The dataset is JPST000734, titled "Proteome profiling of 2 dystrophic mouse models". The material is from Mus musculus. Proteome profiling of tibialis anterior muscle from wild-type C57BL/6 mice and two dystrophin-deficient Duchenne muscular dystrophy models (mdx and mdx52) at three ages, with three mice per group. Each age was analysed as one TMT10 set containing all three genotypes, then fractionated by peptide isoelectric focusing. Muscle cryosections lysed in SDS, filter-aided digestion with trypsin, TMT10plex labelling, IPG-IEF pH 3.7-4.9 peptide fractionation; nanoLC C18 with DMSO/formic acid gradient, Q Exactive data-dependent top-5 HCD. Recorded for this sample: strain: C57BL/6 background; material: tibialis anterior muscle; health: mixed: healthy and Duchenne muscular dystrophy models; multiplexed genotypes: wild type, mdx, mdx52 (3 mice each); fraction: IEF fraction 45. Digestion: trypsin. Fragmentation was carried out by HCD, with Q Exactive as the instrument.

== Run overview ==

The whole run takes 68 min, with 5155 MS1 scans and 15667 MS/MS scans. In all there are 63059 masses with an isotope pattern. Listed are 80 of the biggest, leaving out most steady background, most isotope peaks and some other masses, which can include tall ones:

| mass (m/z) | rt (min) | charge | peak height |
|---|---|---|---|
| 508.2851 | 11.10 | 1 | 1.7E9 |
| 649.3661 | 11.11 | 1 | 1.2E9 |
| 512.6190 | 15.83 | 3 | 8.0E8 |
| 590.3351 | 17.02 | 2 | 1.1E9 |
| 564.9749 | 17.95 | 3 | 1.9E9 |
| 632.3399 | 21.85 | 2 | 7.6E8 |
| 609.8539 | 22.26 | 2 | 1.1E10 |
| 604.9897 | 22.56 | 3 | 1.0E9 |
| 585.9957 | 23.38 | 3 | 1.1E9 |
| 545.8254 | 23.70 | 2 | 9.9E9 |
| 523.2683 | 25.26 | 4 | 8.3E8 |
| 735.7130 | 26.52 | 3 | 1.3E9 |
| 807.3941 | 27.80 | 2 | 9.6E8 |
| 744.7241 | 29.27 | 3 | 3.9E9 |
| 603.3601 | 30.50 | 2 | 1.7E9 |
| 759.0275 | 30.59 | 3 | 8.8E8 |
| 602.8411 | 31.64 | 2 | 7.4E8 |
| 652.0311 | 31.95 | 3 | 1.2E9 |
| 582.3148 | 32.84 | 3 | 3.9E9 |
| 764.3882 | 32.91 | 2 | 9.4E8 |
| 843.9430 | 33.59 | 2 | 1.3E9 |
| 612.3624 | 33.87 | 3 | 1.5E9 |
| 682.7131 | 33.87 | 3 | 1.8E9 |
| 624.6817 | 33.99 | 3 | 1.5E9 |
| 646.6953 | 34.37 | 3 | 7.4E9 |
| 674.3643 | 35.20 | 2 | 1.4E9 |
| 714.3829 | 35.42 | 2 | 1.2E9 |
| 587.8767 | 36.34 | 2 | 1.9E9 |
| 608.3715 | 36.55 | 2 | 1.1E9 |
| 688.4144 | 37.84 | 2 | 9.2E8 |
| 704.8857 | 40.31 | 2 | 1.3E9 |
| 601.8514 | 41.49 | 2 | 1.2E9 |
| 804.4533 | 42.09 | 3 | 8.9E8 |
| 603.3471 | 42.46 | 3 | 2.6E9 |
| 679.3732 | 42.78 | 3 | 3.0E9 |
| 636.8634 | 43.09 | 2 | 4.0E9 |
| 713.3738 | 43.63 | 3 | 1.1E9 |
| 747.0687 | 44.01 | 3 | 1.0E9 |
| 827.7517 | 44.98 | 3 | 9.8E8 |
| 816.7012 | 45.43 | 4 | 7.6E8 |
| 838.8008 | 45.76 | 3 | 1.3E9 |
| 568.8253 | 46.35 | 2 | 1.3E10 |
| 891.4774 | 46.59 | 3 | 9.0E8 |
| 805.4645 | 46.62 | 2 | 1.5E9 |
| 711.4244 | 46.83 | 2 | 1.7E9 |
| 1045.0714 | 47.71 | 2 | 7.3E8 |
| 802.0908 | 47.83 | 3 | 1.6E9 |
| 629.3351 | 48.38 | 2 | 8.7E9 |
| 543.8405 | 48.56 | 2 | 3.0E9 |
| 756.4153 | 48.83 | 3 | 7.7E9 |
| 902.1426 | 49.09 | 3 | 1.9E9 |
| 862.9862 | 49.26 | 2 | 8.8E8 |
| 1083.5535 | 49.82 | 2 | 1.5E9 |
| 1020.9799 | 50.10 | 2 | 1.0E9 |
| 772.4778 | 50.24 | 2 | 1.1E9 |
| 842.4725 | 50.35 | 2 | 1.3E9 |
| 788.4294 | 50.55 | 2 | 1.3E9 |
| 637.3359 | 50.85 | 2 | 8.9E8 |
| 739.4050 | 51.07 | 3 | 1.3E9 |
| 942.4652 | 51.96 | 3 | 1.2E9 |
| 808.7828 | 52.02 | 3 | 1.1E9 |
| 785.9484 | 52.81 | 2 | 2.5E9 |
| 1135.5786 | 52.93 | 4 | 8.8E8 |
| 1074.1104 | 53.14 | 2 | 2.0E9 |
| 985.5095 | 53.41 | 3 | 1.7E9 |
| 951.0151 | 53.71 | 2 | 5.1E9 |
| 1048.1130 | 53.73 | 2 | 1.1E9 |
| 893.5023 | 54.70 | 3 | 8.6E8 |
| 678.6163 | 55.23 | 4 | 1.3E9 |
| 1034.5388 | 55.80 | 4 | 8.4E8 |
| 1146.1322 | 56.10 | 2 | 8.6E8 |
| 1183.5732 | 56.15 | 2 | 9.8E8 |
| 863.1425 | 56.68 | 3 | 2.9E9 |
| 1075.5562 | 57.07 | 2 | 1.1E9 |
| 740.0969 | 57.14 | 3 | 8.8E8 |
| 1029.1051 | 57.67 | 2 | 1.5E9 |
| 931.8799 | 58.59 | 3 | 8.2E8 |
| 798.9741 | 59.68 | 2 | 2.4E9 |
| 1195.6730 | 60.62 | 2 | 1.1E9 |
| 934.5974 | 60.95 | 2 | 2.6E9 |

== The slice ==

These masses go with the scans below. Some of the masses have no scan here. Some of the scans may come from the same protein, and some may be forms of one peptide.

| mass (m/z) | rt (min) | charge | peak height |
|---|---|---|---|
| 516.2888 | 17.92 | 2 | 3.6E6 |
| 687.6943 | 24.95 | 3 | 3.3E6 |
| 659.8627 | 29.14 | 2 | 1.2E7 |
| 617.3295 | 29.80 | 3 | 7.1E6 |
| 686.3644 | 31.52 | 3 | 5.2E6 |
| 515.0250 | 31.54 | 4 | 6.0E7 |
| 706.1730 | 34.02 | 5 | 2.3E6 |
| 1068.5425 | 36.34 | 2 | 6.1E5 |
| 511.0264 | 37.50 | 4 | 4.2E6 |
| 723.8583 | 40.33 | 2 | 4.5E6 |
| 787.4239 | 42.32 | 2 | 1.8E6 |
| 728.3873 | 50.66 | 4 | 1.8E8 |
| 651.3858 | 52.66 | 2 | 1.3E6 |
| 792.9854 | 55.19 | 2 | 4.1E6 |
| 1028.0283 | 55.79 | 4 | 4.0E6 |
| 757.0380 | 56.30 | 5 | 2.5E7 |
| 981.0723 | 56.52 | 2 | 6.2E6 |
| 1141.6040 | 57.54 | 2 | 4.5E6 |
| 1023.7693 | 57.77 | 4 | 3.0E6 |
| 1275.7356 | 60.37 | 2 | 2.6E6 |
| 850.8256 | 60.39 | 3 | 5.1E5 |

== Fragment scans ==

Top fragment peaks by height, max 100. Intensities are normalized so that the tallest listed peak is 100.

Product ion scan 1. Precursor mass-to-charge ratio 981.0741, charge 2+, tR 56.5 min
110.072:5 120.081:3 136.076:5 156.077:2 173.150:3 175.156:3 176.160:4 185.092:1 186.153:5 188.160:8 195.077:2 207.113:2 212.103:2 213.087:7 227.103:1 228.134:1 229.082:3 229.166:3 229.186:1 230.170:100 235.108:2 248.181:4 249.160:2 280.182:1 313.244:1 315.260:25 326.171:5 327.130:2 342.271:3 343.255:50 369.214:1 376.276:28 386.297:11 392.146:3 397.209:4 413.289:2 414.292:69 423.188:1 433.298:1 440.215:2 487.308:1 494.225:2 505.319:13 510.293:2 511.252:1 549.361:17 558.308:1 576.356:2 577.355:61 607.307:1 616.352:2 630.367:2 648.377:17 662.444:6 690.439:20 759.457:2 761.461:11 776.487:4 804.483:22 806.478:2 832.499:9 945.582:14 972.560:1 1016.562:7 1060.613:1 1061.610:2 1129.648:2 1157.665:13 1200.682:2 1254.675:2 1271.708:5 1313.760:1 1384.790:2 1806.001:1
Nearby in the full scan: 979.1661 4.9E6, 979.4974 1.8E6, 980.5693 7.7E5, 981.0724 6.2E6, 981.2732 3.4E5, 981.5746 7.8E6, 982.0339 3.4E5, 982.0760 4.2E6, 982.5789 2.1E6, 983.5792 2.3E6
Ions assigned: [(230.170, "tag ion"), (414.292, "b2"), (577.355, "b3"), (343.255, "b1"), (376.276, "y1"), (315.260, "a1"), (804.483, "b5"), (690.439, "b4"), (549.361, "a3"), (648.377, "y3"), (945.582, "y6"), (505.319, "y2"), (1157.665, "y8"), (386.297, "a2"), (761.461, "y4"), (832.499, "y5"), (213.087, "int. PD"), (1016.562, "b7"), (662.444, "a4"), (1271.708, "y9"), (326.171, "int. PDL"), (136.076, "Imm-Y"), (776.487, "a5"), (397.209, "int. PDLA"), (1384.790, "y10"), (1129.648, "b8"), (212.103, "int. NP"), (207.113, "int. AY-CO"), (630.367, "y3-H2O"), (327.130, "int. NPD"), (1254.675, "y9-NH3"), (1200.682, "b9"), (235.108, "int. AY"), (510.293, "int. PDLAL"), (1061.610, "y7 isotope"), (440.215, "int. INPD"), (487.308, "y2-H2O"), (1060.613, "y7"), (228.134, "int. IN"), (1313.760, "b10"), (185.092, "int. PD-CO"), (972.560, "parent-NH3++")]
Match: (tmt)-LAYINPDLALE(me)EK(tmt)
Reliability: 90%
Could also be: none in contention
From: Stress-induced-phosphoprotein 1 (Stip1, Q60864)

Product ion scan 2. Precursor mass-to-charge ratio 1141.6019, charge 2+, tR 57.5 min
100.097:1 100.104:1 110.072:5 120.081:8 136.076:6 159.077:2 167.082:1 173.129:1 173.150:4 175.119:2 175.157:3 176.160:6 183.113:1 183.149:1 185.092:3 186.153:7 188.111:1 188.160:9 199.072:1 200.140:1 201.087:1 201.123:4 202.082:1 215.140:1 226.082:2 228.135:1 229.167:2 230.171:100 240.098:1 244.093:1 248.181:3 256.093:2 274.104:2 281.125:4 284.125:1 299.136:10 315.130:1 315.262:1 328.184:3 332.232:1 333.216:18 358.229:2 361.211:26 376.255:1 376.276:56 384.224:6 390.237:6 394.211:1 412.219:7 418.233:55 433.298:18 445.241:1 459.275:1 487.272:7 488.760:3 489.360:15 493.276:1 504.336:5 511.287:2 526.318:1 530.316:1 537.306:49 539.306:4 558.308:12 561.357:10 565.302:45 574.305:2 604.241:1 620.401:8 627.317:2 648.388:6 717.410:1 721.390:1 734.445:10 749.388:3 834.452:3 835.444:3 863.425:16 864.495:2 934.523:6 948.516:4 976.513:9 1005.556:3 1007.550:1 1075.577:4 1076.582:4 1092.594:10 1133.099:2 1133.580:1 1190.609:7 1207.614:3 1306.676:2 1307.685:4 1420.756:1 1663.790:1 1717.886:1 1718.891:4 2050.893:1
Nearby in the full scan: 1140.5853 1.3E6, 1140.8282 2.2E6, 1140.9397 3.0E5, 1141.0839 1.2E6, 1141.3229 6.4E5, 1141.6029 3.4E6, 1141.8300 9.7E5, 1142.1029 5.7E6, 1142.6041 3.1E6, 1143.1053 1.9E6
Ions assigned: [(230.171, "tag ion"), (376.276, "y1"), (418.233, "b2"), (537.306, "a3"), (565.302, "b3"), (361.211, "b1"), (333.216, "a1"), (863.425, "b6"), (489.360, "y2"), (299.136, "int. PSN"), (1092.594, "y8"), (734.445, "y4"), (976.513, "b7"), (620.401, "y3"), (120.081, "Imm-F"), (412.219, "int. PSNI"), (1190.609, "b9"), (934.523, "y6"), (390.237, "a2"), (281.125, "int. PSN-H2O"), (1075.577, "b8"), (1076.582, "b8 isotope"), (948.516, "a7"), (1207.614, "y9"), (185.092, "int. PS"), (328.184, "int. IVD"), (749.388, "b5"), (1005.556, "y7"), (256.093, "int. DSA-H2O"), (274.104, "int. DSA"), (511.287, "int. PSNIV"), (159.077, "int. SA"), (1306.676, "y10"), (226.082, "int. EN-H2O"), (721.390, "a5"), (167.082, "int. PS-H2O"), (200.140, "int. NI-CO"), (201.087, "int. AE"), (228.135, "int. NI"), (315.130, "int. AEN"), (202.082, "int. SN"), (1717.886, "y14"), (244.093, "int. EN")]
Match: (tmt)-MGFPSNIVDSAAENMIK(tmt)
Reliability: 99%
Could also be: none in contention
From: Succinate--CoA ligase [ADP-forming] subunit beta, mitochondrial (Sucla2, Q9Z2I9)

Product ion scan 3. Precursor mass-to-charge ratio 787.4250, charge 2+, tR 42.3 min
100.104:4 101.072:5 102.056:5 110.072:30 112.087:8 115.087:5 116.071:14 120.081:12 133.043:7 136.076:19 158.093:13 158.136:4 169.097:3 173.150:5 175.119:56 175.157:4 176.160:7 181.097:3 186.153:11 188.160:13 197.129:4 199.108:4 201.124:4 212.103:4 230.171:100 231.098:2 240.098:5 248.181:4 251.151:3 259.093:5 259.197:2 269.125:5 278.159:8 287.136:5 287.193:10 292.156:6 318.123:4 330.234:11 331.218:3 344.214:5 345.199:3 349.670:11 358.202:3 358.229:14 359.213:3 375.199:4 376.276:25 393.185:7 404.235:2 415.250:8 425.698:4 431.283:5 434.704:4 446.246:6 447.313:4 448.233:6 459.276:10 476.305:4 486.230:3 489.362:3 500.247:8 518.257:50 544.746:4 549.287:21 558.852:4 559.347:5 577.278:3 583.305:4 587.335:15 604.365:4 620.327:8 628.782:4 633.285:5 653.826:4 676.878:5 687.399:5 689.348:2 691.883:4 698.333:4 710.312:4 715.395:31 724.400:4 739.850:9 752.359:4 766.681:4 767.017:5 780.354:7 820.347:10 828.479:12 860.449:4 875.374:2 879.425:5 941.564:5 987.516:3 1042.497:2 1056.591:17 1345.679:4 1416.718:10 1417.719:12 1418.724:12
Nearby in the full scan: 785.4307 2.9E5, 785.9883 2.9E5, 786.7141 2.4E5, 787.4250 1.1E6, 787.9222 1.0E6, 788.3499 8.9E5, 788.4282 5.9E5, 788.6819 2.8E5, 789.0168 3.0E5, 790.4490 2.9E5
Ions assigned: [(230.171, "tag ion"), (175.119, "y1"), (518.257, "y4"), (715.395, "b5"), (549.287, "y9-H2O++"), (1056.591, "b8"), (587.335, "b4"), (358.229, "b2"), (158.093, "y1-NH3"), (828.479, "b6"), (330.234, "a2"), (287.193, "b1"), (459.276, "b3"), (112.087, "Imm-R-NH3"), (500.247, "y4-H2O"), (431.283, "a3"), (102.056, "Imm-E"), (687.399, "a5"), (287.136, "y2-NH3"), (941.564, "b7"), (633.285, "y5"), (101.072, "Imm-Q"), (375.199, "y3"), (987.516, "y8"), (259.197, "a1")]
Match: (tmt)-GATQQILDE(me)AER
Reliability: 90%
Could also be: none in contention
From: T-complex protein 1 subunit beta (Cct2, P80314)

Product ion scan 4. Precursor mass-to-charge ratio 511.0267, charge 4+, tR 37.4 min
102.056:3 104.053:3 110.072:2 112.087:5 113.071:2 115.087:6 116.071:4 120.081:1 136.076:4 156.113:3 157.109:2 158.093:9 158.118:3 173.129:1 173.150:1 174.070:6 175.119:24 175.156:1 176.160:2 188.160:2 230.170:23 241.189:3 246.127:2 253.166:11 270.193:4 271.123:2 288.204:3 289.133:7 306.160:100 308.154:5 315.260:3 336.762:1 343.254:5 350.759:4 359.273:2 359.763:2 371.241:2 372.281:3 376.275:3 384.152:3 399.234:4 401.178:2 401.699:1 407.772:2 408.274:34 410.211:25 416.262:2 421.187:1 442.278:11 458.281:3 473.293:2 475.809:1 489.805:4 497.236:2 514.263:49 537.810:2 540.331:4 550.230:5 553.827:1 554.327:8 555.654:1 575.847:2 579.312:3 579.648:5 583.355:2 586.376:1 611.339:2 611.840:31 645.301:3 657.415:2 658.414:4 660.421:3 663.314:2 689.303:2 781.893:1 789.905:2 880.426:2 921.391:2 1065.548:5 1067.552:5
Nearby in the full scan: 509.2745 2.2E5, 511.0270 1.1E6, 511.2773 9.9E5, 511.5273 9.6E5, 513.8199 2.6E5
Ions assigned: [(306.160, "y2"), (514.263, "int. EDLR"), (408.274, "b3++"), (611.840, "b6++"), (410.211, "y6++"), (175.119, "y1"), (230.170, "tag ion"), (158.093, "y1-NH3"), (554.327, "b5++"), (289.133, "y2-NH3"), (112.087, "Imm-R-NH3"), (343.254, "b1"), (550.230, "y4"), (579.648, "b10+++ isotope"), (489.805, "b4++"), (270.193, "int. LR"), (136.076, "Imm-Y"), (350.759, "b2++"), (399.234, "int. LRE"), (104.053, "Imm-M"), (102.056, "Imm-E"), (315.260, "a1"), (579.312, "b10+++"), (401.178, "int. RED"), (157.109, "y1-H2O"), (689.303, "y5-NH3"), (473.293, "int. K(tmt)D"), (401.699, "y6-NH3++"), (421.187, "y3")]
Match: (tmt)-LK(tmt)DYEDLREDMR
Reliability: 99%
Could also be: none in contention
From: Laminin subunit gamma-1 (Lamc1, P02468)

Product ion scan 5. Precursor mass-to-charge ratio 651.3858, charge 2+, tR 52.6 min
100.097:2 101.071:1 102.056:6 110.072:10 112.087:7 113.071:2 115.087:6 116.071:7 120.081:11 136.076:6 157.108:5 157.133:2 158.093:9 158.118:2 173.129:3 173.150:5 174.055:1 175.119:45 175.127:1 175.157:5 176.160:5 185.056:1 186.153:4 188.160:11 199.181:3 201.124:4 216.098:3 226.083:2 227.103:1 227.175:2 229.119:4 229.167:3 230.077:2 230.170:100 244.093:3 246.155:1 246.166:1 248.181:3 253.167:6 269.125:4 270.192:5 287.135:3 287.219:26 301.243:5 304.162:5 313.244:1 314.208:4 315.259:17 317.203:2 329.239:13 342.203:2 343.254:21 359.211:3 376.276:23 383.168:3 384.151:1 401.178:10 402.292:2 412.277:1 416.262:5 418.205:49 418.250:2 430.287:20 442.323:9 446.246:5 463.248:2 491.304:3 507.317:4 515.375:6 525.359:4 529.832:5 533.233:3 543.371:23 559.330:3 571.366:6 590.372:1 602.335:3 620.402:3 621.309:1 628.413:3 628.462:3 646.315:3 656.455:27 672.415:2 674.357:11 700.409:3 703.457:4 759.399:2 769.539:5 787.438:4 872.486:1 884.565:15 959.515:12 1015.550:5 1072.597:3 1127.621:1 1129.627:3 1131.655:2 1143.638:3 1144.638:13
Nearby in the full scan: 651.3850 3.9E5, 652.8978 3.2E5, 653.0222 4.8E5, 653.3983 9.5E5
Ions assigned: [(230.170, "tag ion"), (418.205, "y3"), (175.119, "y1"), (656.455, "b4"), (543.371, "b3"), (343.254, "b1"), (430.287, "b2"), (315.259, "a1"), (884.565, "b6"), (959.515, "y8"), (401.178, "y3-NH3"), (158.093, "y1-NH3"), (112.087, "Imm-R-NH3"), (515.375, "a3"), (102.056, "Imm-E"), (769.539, "b5"), (157.108, "y1-H2O"), (304.162, "y2"), (525.359, "b3-H2O"), (314.208, "int. SLL"), (646.315, "y5"), (533.233, "y4"), (628.462, "a4"), (287.135, "y2-NH3"), (402.292, "a2"), (759.399, "y6"), (342.203, "int. LLD"), (412.277, "b2-H2O"), (872.486, "y7")]
Match: (tmt)-LSLLLDNER
Reliability: 99%
Could also be: none in contention
From: Vacuolar protein sorting-associated protein 54 (Vps54, Q5SPW0)

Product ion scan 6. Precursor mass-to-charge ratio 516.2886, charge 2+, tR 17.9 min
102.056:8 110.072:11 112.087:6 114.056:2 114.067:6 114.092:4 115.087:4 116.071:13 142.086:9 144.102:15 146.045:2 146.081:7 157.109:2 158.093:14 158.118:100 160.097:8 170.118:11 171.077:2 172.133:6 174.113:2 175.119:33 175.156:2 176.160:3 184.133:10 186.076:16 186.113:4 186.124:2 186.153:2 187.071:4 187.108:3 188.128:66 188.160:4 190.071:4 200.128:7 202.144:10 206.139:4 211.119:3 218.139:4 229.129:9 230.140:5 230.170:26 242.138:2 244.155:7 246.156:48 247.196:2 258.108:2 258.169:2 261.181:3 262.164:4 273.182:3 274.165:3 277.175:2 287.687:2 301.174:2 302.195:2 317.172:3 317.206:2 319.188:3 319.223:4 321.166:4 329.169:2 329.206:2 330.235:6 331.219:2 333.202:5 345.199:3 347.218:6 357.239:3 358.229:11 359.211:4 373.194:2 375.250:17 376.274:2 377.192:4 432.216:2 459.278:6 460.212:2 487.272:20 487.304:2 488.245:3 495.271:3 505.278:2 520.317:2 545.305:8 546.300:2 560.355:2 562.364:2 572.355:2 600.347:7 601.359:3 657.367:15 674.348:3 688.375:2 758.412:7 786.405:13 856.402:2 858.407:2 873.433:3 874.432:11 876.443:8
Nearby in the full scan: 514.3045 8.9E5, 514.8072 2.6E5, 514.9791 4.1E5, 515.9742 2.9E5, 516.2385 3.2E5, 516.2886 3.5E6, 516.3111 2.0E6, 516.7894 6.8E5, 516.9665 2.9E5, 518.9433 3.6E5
Ions assigned: [(246.156, "y2"), (175.119, "y1"), (230.170, "tag ion"), (487.272, "b2"), (158.093, "y1-NH3"), (358.229, "b1"), (229.129, "y2-NH3"), (102.056, "Imm-E"), (545.305, "y5"), (459.278, "a2"), (330.235, "a1"), (112.087, "Imm-R-NH3"), (674.348, "y6"), (157.109, "y1-H2O"), (432.216, "y4"), (572.355, "a3"), (329.169, "y6-NH3++"), (258.108, "int. GEA")]
Match: (tmt)-QELGEAR
Reliability: 99%
Could also be: none in contention
From: Prefoldin subunit 6 (Pfdn6, Q03958)

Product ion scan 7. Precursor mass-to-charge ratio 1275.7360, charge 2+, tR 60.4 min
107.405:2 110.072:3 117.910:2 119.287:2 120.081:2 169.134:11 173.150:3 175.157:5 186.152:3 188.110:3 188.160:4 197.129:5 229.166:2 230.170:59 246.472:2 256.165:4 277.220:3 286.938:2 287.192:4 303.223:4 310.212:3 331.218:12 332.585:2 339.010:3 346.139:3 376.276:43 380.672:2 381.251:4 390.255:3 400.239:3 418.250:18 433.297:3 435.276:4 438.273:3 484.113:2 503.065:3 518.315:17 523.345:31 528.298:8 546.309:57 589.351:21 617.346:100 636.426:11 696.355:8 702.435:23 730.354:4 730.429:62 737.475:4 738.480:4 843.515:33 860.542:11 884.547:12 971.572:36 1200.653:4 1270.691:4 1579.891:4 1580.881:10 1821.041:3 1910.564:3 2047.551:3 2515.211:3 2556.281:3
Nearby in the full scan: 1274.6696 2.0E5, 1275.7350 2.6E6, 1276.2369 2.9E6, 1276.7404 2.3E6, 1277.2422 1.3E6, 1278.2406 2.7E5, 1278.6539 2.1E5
Ions assigned: [(617.346, "b4"), (730.429, "b5"), (230.170, "tag ion"), (546.309, "b3"), (376.276, "y1"), (971.572, "b7"), (843.515, "b6"), (523.345, "y2"), (702.435, "a5"), (589.351, "a4"), (418.250, "b2"), (518.315, "a3"), (884.547, "y5"), (331.218, "b1"), (169.134, "int. PV-CO"), (636.426, "y3"), (528.298, "b3-H2O"), (197.129, "int. PV"), (303.223, "a1"), (1270.691, "y9"), (1579.891, "y12"), (381.251, "int. PVLA"), (256.165, "int. LAA"), (737.475, "y4"), (1821.041, "y14"), (310.212, "int. PVL"), (390.255, "a2"), (400.239, "b2-H2O"), (438.273, "int. LQPV"), (120.081, "Imm-F")]
Match: (tmt)-TSQAILQPVLAAEDFTIFK(tmt)
Reliability: 99%
Could also be: none in contention
From: Cilia- and flagella-associated protein 36 (Cfap36, Q8C6E0)

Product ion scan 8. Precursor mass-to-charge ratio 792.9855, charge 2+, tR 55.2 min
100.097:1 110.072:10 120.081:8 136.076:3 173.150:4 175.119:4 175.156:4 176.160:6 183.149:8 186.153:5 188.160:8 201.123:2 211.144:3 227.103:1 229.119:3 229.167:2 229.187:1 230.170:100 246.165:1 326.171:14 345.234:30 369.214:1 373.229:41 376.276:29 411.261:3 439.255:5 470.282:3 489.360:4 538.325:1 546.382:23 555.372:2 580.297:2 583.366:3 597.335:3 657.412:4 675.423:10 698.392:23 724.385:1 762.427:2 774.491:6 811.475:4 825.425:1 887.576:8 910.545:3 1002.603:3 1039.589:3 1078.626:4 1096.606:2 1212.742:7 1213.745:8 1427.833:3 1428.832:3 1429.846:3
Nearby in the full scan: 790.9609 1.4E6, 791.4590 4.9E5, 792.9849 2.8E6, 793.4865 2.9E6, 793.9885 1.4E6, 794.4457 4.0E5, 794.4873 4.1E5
Ions assigned: [(230.170, "tag ion"), (373.229, "b1"), (345.234, "a1"), (376.276, "y1"), (698.392, "b4"), (546.382, "y3"), (326.171, "int. PID"), (675.423, "y4"), (887.576, "y6"), (1213.745, "y9 isotope"), (183.149, "int. PI-CO"), (1212.742, "y9"), (774.491, "y5"), (439.255, "int. PIDI"), (811.475, "b5"), (489.360, "y2"), (657.412, "y4-H2O"), (211.144, "int. PI"), (910.545, "b6"), (583.366, "b3"), (1002.603, "y7"), (470.282, "b2"), (1039.589, "b7"), (229.119, "int. ID"), (201.123, "int. ID-CO"), (1096.606, "b8"), (555.372, "a3"), (538.325, "int. PIDIV")]
Match: (tmt)-E(me)PIDIVEGIK(tmt)
Reliability: 90%
Could also be: none in contention
From: Succinate--CoA ligase [ADP-forming] subunit beta, mitochondrial (Sucla2, Q9Z2I9)

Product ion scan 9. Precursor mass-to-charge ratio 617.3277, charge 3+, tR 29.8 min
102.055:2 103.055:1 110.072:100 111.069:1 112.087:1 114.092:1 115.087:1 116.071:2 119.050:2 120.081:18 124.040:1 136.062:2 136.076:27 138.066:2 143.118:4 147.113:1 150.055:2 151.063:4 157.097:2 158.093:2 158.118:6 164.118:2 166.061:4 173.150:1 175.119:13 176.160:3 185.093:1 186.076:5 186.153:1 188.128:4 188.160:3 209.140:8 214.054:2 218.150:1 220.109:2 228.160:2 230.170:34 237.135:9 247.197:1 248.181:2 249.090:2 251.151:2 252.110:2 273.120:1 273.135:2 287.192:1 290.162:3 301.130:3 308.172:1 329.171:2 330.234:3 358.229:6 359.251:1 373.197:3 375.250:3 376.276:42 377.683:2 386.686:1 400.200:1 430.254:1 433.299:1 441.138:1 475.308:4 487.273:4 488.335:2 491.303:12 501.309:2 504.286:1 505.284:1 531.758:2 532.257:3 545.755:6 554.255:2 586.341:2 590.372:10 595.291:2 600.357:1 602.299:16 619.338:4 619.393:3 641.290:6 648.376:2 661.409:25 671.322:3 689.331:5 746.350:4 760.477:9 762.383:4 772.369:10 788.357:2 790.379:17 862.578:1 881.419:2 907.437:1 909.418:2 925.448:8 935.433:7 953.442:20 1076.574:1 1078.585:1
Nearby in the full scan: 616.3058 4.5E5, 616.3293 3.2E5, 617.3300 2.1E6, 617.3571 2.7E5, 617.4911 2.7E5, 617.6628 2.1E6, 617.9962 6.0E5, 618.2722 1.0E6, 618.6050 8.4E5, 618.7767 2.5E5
Ions assigned: [(110.072, "Imm-H"), (376.276, "y1"), (230.170, "tag ion"), (136.076, "Imm-Y"), (661.409, "y4"), (953.442, "b7"), (790.379, "b6"), (602.299, "b4"), (491.303, "y2"), (772.369, "b6-H2O"), (590.372, "y3"), (760.477, "y5"), (237.135, "int. HV"), (925.448, "a7"), (209.140, "int. HV-CO"), (935.433, "b7-H2O"), (545.755, "b8++"), (358.229, "b2"), (689.331, "b5"), (762.383, "a6"), (487.273, "b3"), (301.130, "int. YH"), (671.322, "b5-H2O"), (330.234, "a2"), (273.135, "int. YH-CO"), (595.291, "b9++"), (102.055, "Imm-E"), (359.251, "y1-NH3"), (308.172, "int. HVA"), (287.192, "b1"), (400.200, "int. YHV")]
Match: (tmt)-GAEDSTYHVAVDK(tmt)
Reliability: 99%
Could also be: none in contention
From: Leukemia inhibitory factor receptor (Lifr, P42703)

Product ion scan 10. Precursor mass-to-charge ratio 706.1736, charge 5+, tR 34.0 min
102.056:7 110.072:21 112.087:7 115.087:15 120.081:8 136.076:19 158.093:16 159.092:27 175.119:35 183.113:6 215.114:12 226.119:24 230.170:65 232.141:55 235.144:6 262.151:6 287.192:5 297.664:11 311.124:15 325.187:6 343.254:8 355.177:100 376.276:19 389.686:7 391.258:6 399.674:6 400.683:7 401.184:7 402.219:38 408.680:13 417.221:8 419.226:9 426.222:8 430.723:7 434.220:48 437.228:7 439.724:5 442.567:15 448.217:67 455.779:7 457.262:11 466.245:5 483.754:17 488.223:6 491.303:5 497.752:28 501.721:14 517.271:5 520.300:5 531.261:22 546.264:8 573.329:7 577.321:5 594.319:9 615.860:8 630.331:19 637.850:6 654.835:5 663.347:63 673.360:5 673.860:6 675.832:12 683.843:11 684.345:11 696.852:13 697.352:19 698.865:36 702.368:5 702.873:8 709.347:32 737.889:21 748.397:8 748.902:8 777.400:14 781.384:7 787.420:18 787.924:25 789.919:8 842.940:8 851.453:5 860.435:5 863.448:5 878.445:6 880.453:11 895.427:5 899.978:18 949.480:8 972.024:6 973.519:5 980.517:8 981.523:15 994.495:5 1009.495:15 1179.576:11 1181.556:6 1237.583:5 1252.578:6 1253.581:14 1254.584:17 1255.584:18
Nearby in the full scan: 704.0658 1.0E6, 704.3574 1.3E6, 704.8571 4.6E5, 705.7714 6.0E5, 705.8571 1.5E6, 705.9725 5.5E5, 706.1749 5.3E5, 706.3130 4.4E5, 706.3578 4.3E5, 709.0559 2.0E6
Ions assigned: [(230.170, "tag ion"), (663.347, "b8++"), (232.141, "y2"), (698.865, "b9++"), (175.119, "y1"), (787.924, "y12++ isotope"), (110.072, "Imm-H"), (737.889, "y11++"), (899.978, "y14++"), (787.420, "y12++"), (158.093, "y1-NH3"), (442.567, "b8+++"), (215.114, "y2-NH3"), (748.902, "b10++ isotope"), (748.397, "b10++"), (842.940, "y13-NH3++"), (417.221, "y4"), (789.919, "b11-H2O++"), (546.264, "y5"), (702.873, "y10++ isotope"), (112.087, "Imm-R-NH3"), (102.056, "Imm-E"), (573.329, "y8++"), (455.779, "b4++"), (325.187, "int. PQV"), (391.258, "b3++"), (637.850, "y9++"), (702.368, "y10++"), (863.448, "b12++"), (654.835, "b8-NH3++"), (577.321, "b6++"), (466.245, "b9+++"), (851.453, "y13++"), (520.300, "b5++")]
Match: (tmt)-K(tmt)GHEENGDAVTEPQVAEEK(tmt)IEEANGR via the M+3 peak
Reliability: 98%
Could also be: none in contention
From: ATP-binding cassette sub-family F member 2 (Abcf2, Q99LE6)

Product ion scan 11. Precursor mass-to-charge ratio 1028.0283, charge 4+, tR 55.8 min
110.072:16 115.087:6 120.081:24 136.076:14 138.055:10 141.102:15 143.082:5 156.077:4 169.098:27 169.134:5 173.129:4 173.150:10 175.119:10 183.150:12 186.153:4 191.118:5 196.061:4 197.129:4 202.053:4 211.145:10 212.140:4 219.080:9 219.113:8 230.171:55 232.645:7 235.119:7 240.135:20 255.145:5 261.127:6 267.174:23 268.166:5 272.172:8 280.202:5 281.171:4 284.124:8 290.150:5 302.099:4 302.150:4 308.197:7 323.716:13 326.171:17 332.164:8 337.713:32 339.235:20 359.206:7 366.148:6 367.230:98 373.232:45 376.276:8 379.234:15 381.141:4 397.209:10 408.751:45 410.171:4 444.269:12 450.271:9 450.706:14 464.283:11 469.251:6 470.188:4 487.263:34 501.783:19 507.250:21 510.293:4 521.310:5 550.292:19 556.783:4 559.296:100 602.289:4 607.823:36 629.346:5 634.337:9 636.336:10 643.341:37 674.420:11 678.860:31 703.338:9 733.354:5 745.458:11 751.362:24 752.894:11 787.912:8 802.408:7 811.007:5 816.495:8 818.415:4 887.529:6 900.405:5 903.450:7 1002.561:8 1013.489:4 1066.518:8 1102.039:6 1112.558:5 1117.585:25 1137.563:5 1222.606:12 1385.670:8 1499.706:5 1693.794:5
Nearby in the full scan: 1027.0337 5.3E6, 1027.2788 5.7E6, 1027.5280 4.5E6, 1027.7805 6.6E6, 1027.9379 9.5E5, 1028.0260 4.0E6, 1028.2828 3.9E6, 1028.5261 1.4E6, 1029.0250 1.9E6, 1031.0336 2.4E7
Ions assigned: [(559.296, "b9++"), (367.230, "b1"), (230.171, "tag ion"), (408.751, "b6++"), (373.232, "b5++"), (643.341, "b11++"), (607.823, "b10++"), (487.263, "y4"), (337.713, "b4++"), (678.860, "b12++"), (169.098, "int. PA"), (1117.585, "b9"), (120.081, "Imm-F"), (339.235, "a1"), (240.135, "int. PAA"), (550.292, "b9-H2O++"), (501.783, "b8++"), (326.171, "int. PLD"), (110.072, "Imm-H"), (379.234, "int. PPLA"), (141.102, "int. PA-CO"), (136.076, "Imm-Y"), (444.269, "b7++"), (1222.606, "y11"), (183.150, "int. PL-CO"), (745.458, "b5"), (674.420, "b4"), (464.283, "b2"), (211.145, "int. PL"), (397.209, "int. APLD"), (175.119, "y1"), (634.337, "b11-H2O++"), (450.271, "int. PPLAA"), (219.080, "int. AM(ox)"), (703.338, "y6"), (1066.518, "y9"), (284.124, "int. DPA"), (1002.561, "b8"), (332.164, "int. AM(ox)L"), (1385.670, "y12"), (787.912, "b14++"), (816.495, "b6"), (219.113, "int. AF"), (272.172, "y2"), (359.206, "y3"), (232.645, "b2++"), (308.197, "int. PPL"), (903.450, "y8"), (802.408, "y7"), (1102.039, "y20++"), (261.127, "int. M(ox)L"), (366.148, "int. FAM(ox)"), (115.087, "int. AA-CO"), (469.251, "y4-H2O"), (887.529, "b7"), (290.150, "int. AAF"), (191.118, "int. AF-CO"), (143.082, "int. AA"), (255.145, "y2-NH3"), (1137.563, "y21++"), (521.310, "int. PPLAAA"), (1693.794, "y15"), (1499.706, "y13"), (281.171, "b3++"), (602.289, "y5"), (302.099, "int. ADD"), (510.293, "int. PLDAL")]
Match: (tmt)-HPPLAAADDPAAFAM(ox)LAPLDALGHNYGVYTVTDQSPR via the M+1 peak
Reliability: 90%
Could also be: none in contention
From: Cartilage intermediate layer protein 2 (Cilp2, D3Z7H8)

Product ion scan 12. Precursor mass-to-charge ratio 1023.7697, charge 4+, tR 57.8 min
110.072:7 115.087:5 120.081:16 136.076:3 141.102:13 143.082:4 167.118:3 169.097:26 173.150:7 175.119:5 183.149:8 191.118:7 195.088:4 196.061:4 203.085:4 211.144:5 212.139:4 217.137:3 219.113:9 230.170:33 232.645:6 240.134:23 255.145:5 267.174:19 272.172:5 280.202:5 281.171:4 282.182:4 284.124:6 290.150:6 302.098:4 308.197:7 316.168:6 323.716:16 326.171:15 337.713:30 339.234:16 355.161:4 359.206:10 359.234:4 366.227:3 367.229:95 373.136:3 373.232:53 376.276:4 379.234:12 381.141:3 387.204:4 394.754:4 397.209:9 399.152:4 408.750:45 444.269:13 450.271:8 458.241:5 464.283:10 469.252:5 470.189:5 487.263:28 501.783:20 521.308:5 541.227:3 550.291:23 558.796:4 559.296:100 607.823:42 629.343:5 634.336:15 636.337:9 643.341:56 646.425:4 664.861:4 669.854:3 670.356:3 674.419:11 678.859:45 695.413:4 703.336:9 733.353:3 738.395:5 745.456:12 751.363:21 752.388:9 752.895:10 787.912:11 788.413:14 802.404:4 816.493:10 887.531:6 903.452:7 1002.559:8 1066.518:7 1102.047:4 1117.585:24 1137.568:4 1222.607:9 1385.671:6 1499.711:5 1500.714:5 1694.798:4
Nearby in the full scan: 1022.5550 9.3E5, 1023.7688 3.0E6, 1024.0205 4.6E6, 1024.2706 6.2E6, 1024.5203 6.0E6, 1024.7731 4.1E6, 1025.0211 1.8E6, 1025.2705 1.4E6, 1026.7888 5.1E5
Ions assigned: [(559.296, "b9++"), (367.229, "b1"), (643.341, "b11++"), (373.232, "b5++"), (408.750, "b6++"), (678.859, "b12++"), (607.823, "b10++"), (230.170, "tag ion"), (337.713, "b4++"), (487.263, "y4"), (169.097, "int. PA"), (1117.585, "b9"), (550.291, "b9-H2O++"), (240.134, "int. PAA"), (501.783, "b8++"), (120.081, "Imm-F"), (339.234, "a1"), (634.336, "b11-H2O++"), (326.171, "int. PLD"), (788.413, "b14++ isotope"), (444.269, "b7++"), (141.102, "int. PA-CO"), (379.234, "int. PPLA"), (745.456, "b5"), (674.419, "b4"), (787.912, "b14++"), (752.895, "b13++ isotope"), (464.283, "b2"), (816.493, "b6"), (359.206, "y3"), (397.209, "int. APLD"), (703.336, "y6"), (1222.607, "y11"), (752.388, "b13++"), (219.113, "int. AF"), (183.149, "int. PL-CO"), (450.271, "int. PPLAA"), (1002.559, "b8"), (110.072, "Imm-H"), (903.452, "y8"), (1066.518, "y9"), (191.118, "int. AF-CO"), (308.197, "int. PPL"), (232.645, "b2++"), (290.150, "int. AAF"), (1385.671, "y12"), (284.124, "int. DPA"), (887.531, "b7"), (316.168, "int. AML"), (211.144, "int. PL"), (175.119, "y1"), (115.087, "int. AA-CO"), (458.241, "int. PAAFA"), (255.145, "y2-NH3"), (469.252, "y4-H2O"), (1500.714, "y13 isotope"), (521.308, "int. PPLAAA"), (272.172, "y2"), (1499.711, "y13"), (399.152, "int. ADDP"), (281.171, "b3++"), (387.204, "int. PAAF"), (143.082, "int. AA"), (203.085, "int. AM"), (302.098, "int. ADD"), (646.425, "a4"), (1102.047, "y20++"), (355.161, "int. DPAA"), (1137.568, "y21++"), (195.088, "int. GH"), (802.404, "y7"), (282.182, "int. PLA"), (373.136, "int. AADD"), (670.356, "b12-H2O++ isotope"), (669.854, "b12-H2O++"), (136.076, "Imm-Y")]
Match: (tmt)-HPPLAAADDPAAFAMLAPLDALGHNYGVYTVTDQSPR
Reliability: 99%
Could also be: none in contention
From: Cartilage intermediate layer protein 2 (Cilp2, D3Z7H8)

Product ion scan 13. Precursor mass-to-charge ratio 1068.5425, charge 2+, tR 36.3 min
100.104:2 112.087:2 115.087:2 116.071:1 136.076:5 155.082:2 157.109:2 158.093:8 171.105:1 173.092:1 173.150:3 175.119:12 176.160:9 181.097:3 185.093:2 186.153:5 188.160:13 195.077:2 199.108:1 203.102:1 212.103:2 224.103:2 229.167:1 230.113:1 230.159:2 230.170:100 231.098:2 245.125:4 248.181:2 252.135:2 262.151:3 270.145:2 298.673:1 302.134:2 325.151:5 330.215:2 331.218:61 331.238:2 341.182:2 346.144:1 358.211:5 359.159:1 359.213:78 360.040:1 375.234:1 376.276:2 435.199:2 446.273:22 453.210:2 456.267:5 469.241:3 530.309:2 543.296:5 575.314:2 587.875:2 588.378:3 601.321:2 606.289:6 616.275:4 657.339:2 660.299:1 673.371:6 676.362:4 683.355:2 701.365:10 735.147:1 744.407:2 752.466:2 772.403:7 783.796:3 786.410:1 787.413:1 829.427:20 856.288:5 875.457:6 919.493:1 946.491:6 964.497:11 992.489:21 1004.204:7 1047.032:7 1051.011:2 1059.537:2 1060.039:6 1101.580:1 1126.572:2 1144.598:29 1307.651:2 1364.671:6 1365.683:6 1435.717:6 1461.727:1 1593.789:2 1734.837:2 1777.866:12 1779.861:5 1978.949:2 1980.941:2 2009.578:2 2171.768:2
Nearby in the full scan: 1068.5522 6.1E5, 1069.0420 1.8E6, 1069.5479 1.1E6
Ions assigned: [(230.170, "tag ion"), (359.213, "b1"), (331.218, "a1"), (1144.598, "y11"), (446.273, "y4"), (992.489, "b8"), (829.427, "b7"), (1777.866, "y18"), (175.119, "y1"), (964.497, "a8"), (701.365, "b5"), (158.093, "y1-NH3"), (772.403, "b6"), (1365.683, "y13 isotope"), (673.371, "a5"), (1364.671, "y13"), (875.457, "y8"), (946.491, "y9"), (1435.717, "y14"), (1060.039, "parent-NH3++"), (543.296, "b3"), (358.211, "y3-NH3"), (456.267, "b2"), (136.076, "Imm-Y"), (245.125, "y2-NH3"), (676.362, "y6"), (181.097, "int. PT-H2O"), (262.151, "y2"), (469.241, "int. PTAAQ"), (252.135, "int. PTA-H2O"), (683.355, "b5-H2O"), (185.093, "int. PS"), (270.145, "int. PTA"), (341.182, "int. PTAA"), (1307.651, "y12"), (302.134, "int. TEA"), (744.407, "a6"), (1593.789, "y16"), (575.314, "y5"), (1059.537, "parent-H2O++"), (112.087, "Imm-R-NH3"), (212.103, "int. QT-H2O"), (231.098, "int. TE"), (1126.572, "y11-H2O"), (157.109, "y1-H2O"), (155.082, "int. TA-H2O"), (375.234, "y3"), (199.108, "int. PT"), (203.102, "int. TE-CO"), (786.410, "y7-H2O"), (230.113, "int. QT"), (173.092, "int. TA")]
Match: (tmt)-EPSGTAGYPTAAQTEALSR
Reliability: 99%
Could also be: none in contention
From: Cytoplasmic tRNA 2-thiolation protein 2 (Ctu2, Q3U308)

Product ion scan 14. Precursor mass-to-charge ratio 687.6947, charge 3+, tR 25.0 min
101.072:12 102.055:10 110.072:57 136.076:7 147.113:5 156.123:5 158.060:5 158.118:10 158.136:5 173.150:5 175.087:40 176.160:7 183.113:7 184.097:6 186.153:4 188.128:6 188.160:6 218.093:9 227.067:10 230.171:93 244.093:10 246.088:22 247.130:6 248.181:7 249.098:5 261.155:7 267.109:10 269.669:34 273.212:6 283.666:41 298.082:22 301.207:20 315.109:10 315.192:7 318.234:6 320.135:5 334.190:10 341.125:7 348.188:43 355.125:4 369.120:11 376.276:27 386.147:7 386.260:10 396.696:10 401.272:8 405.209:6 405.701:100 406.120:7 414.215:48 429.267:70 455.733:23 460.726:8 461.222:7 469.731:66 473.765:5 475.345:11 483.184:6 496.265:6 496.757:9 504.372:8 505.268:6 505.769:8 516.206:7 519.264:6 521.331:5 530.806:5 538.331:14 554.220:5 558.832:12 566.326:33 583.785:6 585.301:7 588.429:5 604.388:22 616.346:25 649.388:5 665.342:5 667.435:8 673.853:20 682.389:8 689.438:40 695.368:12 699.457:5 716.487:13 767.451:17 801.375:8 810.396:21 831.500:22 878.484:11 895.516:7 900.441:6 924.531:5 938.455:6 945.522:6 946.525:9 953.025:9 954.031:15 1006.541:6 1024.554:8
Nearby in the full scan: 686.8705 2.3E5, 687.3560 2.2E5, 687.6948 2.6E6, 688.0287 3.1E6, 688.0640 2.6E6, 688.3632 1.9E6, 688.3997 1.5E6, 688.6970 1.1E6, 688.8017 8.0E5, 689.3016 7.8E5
Ions assigned: [(405.701, "b5++"), (230.171, "tag ion"), (429.267, "b2"), (469.731, "b6++"), (110.072, "Imm-H"), (348.188, "b4++"), (283.666, "b3++"), (566.326, "b3"), (376.276, "y1"), (604.388, "y2"), (810.396, "b5"), (301.207, "b1"), (767.451, "y3"), (538.331, "a3"), (695.368, "b4"), (101.072, "Imm-Q"), (878.484, "y4-NH3"), (102.055, "Imm-E"), (244.093, "int. DQ"), (267.109, "int. HE"), (396.696, "b5-H2O++"), (1024.554, "y5"), (460.726, "b6-H2O++"), (401.272, "a2"), (895.516, "y4"), (136.076, "Imm-Y"), (461.222, "b6-NH3++"), (1006.541, "y5-H2O"), (583.785, "b8++"), (938.455, "b6"), (519.264, "b7++"), (273.212, "a1"), (249.098, "int. HE-H2O")]
Match: (tmt)-AQHEDQVEQYK(succ)K(tmt)
Reliability: 90%
Could also be: none in contention
From: Prelamin-A/C (Lmna, P48678)

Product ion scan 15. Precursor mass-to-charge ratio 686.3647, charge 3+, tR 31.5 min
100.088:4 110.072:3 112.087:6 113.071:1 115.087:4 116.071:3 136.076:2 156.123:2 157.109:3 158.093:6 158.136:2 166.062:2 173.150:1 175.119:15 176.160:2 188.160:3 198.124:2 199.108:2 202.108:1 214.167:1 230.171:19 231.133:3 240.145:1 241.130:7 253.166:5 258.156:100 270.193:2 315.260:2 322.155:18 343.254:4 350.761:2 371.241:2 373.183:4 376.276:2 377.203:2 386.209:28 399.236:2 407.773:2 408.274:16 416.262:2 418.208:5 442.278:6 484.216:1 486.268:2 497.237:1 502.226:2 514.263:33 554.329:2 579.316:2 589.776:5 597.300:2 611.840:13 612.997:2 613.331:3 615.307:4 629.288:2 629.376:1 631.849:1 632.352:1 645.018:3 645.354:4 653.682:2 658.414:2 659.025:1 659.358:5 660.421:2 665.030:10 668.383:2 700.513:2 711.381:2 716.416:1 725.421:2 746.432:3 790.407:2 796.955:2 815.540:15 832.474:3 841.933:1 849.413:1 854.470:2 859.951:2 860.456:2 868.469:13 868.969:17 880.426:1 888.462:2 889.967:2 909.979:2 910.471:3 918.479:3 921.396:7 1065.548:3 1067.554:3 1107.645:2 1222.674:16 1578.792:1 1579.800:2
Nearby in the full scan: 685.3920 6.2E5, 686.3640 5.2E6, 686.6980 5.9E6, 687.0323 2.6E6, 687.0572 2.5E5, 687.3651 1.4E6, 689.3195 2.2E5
Against scan 4, this peptide measures about 15.99 Da heavier. Recurring here: scan 4's b1, b2++, b3++, b5++, b6++ and y1. Moved by the same mass, divided by the ion's charge: scan 4's y2 to 322.155, y6++ to 418.208.
Ions assigned: [(258.156, "y2-CH4SO"), (514.263, "int. EDLR"), (386.209, "y6-CH4SO++"), (230.171, "tag ion"), (322.155, "y2"), (868.969, "b10++ isotope"), (408.274, "b3++"), (1222.674, "b6"), (815.540, "b3"), (175.119, "y1"), (611.840, "b6++"), (868.469, "b10++"), (665.030, "parent-CH4SO+++"), (112.087, "Imm-R-NH3"), (158.093, "y1-NH3"), (418.208, "y6++"), (343.254, "b1"), (373.183, "y3-CH4SO"), (157.109, "y1-H2O"), (746.432, "b8++"), (860.456, "b10-NH3++ isotope"), (700.513, "b2"), (399.236, "int. LRE"), (136.076, "Imm-Y"), (315.260, "a1"), (668.383, "b7++"), (1107.645, "b5"), (502.226, "y4-CH4SO"), (350.761, "b2++"), (859.951, "b10-NH3++"), (554.329, "b5++"), (849.413, "y11-NH3++")]
Match: (tmt)-LK(tmt)DYEDLREDM(ox)R
Reliability: 99%
Could also be: none in contention
From: Laminin subunit gamma-1 (Lamc1, P02468)

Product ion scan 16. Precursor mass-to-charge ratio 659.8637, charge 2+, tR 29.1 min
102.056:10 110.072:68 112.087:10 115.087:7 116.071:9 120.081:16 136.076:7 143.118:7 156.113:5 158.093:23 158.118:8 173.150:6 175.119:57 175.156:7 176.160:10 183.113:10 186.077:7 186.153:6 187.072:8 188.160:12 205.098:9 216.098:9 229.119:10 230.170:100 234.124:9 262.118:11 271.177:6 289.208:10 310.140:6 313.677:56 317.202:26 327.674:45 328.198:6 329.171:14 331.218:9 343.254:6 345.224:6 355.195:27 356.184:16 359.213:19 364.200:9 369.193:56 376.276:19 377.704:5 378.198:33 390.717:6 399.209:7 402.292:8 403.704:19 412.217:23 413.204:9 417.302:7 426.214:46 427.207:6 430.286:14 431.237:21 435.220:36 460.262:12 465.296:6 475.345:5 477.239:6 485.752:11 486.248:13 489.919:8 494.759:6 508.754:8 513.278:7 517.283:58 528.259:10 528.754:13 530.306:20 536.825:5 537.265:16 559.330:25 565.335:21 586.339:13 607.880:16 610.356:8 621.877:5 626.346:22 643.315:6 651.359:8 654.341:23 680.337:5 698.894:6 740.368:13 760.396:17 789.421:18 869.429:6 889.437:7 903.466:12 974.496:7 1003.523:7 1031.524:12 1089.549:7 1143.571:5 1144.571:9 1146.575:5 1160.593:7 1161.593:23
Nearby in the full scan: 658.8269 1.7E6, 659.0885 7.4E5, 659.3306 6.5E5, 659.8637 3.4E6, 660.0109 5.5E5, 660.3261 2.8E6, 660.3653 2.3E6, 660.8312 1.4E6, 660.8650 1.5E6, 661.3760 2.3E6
Ions assigned: [(230.170, "tag ion"), (175.119, "y1"), (317.202, "b1"), (559.330, "b3"), (158.093, "y1-NH3"), (530.306, "y5"), (789.421, "b5"), (760.396, "y7"), (430.286, "b2"), (1031.524, "b8"), (903.466, "b6"), (102.056, "Imm-E"), (112.087, "Imm-R-NH3"), (289.208, "a1"), (402.292, "a2"), (974.496, "b7"), (889.437, "y8"), (1003.523, "a8"), (513.278, "y5-NH3"), (271.177, "y2-NH3"), (328.198, "y3-NH3"), (345.224, "y3")]
Match: (tmt)-SLETENAGLR
Reliability: 99%
Could also be: none in contention
From: Prelamin-A/C (Lmna, P48678)

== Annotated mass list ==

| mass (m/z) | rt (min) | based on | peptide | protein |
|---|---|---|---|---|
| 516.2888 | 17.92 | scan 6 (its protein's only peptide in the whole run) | (tmt)-QELGEAR | Pfdn6 (rests on one peptide) |
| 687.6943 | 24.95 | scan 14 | (tmt)-AQHEDQVEQYK(succ)K(tmt) | Lmna |
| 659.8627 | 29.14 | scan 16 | (tmt)-SLETENAGLR | Lmna |
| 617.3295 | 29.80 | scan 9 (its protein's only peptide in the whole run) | (tmt)-GAEDSTYHVAVDK(tmt) | Lifr (rests on one peptide) |
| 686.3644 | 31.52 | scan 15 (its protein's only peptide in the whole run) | (tmt)-LK(tmt)DYEDLREDM(ox)R | Lamc1 (rests on one peptide) |
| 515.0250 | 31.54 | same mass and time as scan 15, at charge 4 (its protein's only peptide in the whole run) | (tmt)-LK(tmt)DYEDLREDM(ox)R | Lamc1 (rests on one peptide) |
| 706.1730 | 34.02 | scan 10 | (tmt)-K(tmt)GHEENGDAVTEPQVAEEK(tmt)IEEANGR via the M+3 peak | Abcf2 |
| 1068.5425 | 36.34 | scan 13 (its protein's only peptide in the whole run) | (tmt)-EPSGTAGYPTAAQTEALSR | Ctu2 (rests on one peptide) |
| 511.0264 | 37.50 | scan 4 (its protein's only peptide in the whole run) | (tmt)-LK(tmt)DYEDLREDMR | Lamc1 (rests on one peptide) |
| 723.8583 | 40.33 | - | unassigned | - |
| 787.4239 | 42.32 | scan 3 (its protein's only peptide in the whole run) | (tmt)-GATQQILDE(me)AER | Cct2 (rests on one peptide) |
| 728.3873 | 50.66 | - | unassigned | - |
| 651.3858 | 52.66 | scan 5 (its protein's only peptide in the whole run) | (tmt)-LSLLLDNER | Vps54 (rests on one peptide) |
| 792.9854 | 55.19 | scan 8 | (tmt)-E(me)PIDIVEGIK(tmt) | Sucla2 |
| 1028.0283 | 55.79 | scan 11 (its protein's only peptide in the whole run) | (tmt)-HPPLAAADDPAAFAM(ox)LAPLDALGHNYGVYTVTDQSPR via the M+1 peak | Cilp2 (rests on one peptide) |
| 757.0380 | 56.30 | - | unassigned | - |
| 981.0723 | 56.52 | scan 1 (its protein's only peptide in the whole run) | (tmt)-LAYINPDLALE(me)EK(tmt) | Stip1 (rests on one peptide) |
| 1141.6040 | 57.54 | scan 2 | (tmt)-MGFPSNIVDSAAENMIK(tmt) | Sucla2 |
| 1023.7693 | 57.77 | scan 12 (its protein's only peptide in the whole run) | (tmt)-HPPLAAADDPAAFAMLAPLDALGHNYGVYTVTDQSPR | Cilp2 (rests on one peptide) |
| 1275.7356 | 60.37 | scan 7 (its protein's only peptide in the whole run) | (tmt)-TSQAILQPVLAAEDFTIFK(tmt) | Cfap36 (rests on one peptide) |
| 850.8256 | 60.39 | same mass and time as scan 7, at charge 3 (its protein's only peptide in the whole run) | (tmt)-TSQAILQPVLAAEDFTIFK(tmt) | Cfap36 (rests on one peptide) |

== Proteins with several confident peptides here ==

- Scans 2 and 8: 2 peptides of Succinate--CoA ligase [ADP-forming] subunit beta, mitochondrial (Sucla2, Q9Z2I9). These scans cover residues 206-215 and 226-242 of its 463 residues.
- Scans 14 and 16: 2 peptides of Prelamin-A/C (Lmna, P48678). These scans cover residues 51-60 and 250-261 of its 665 residues.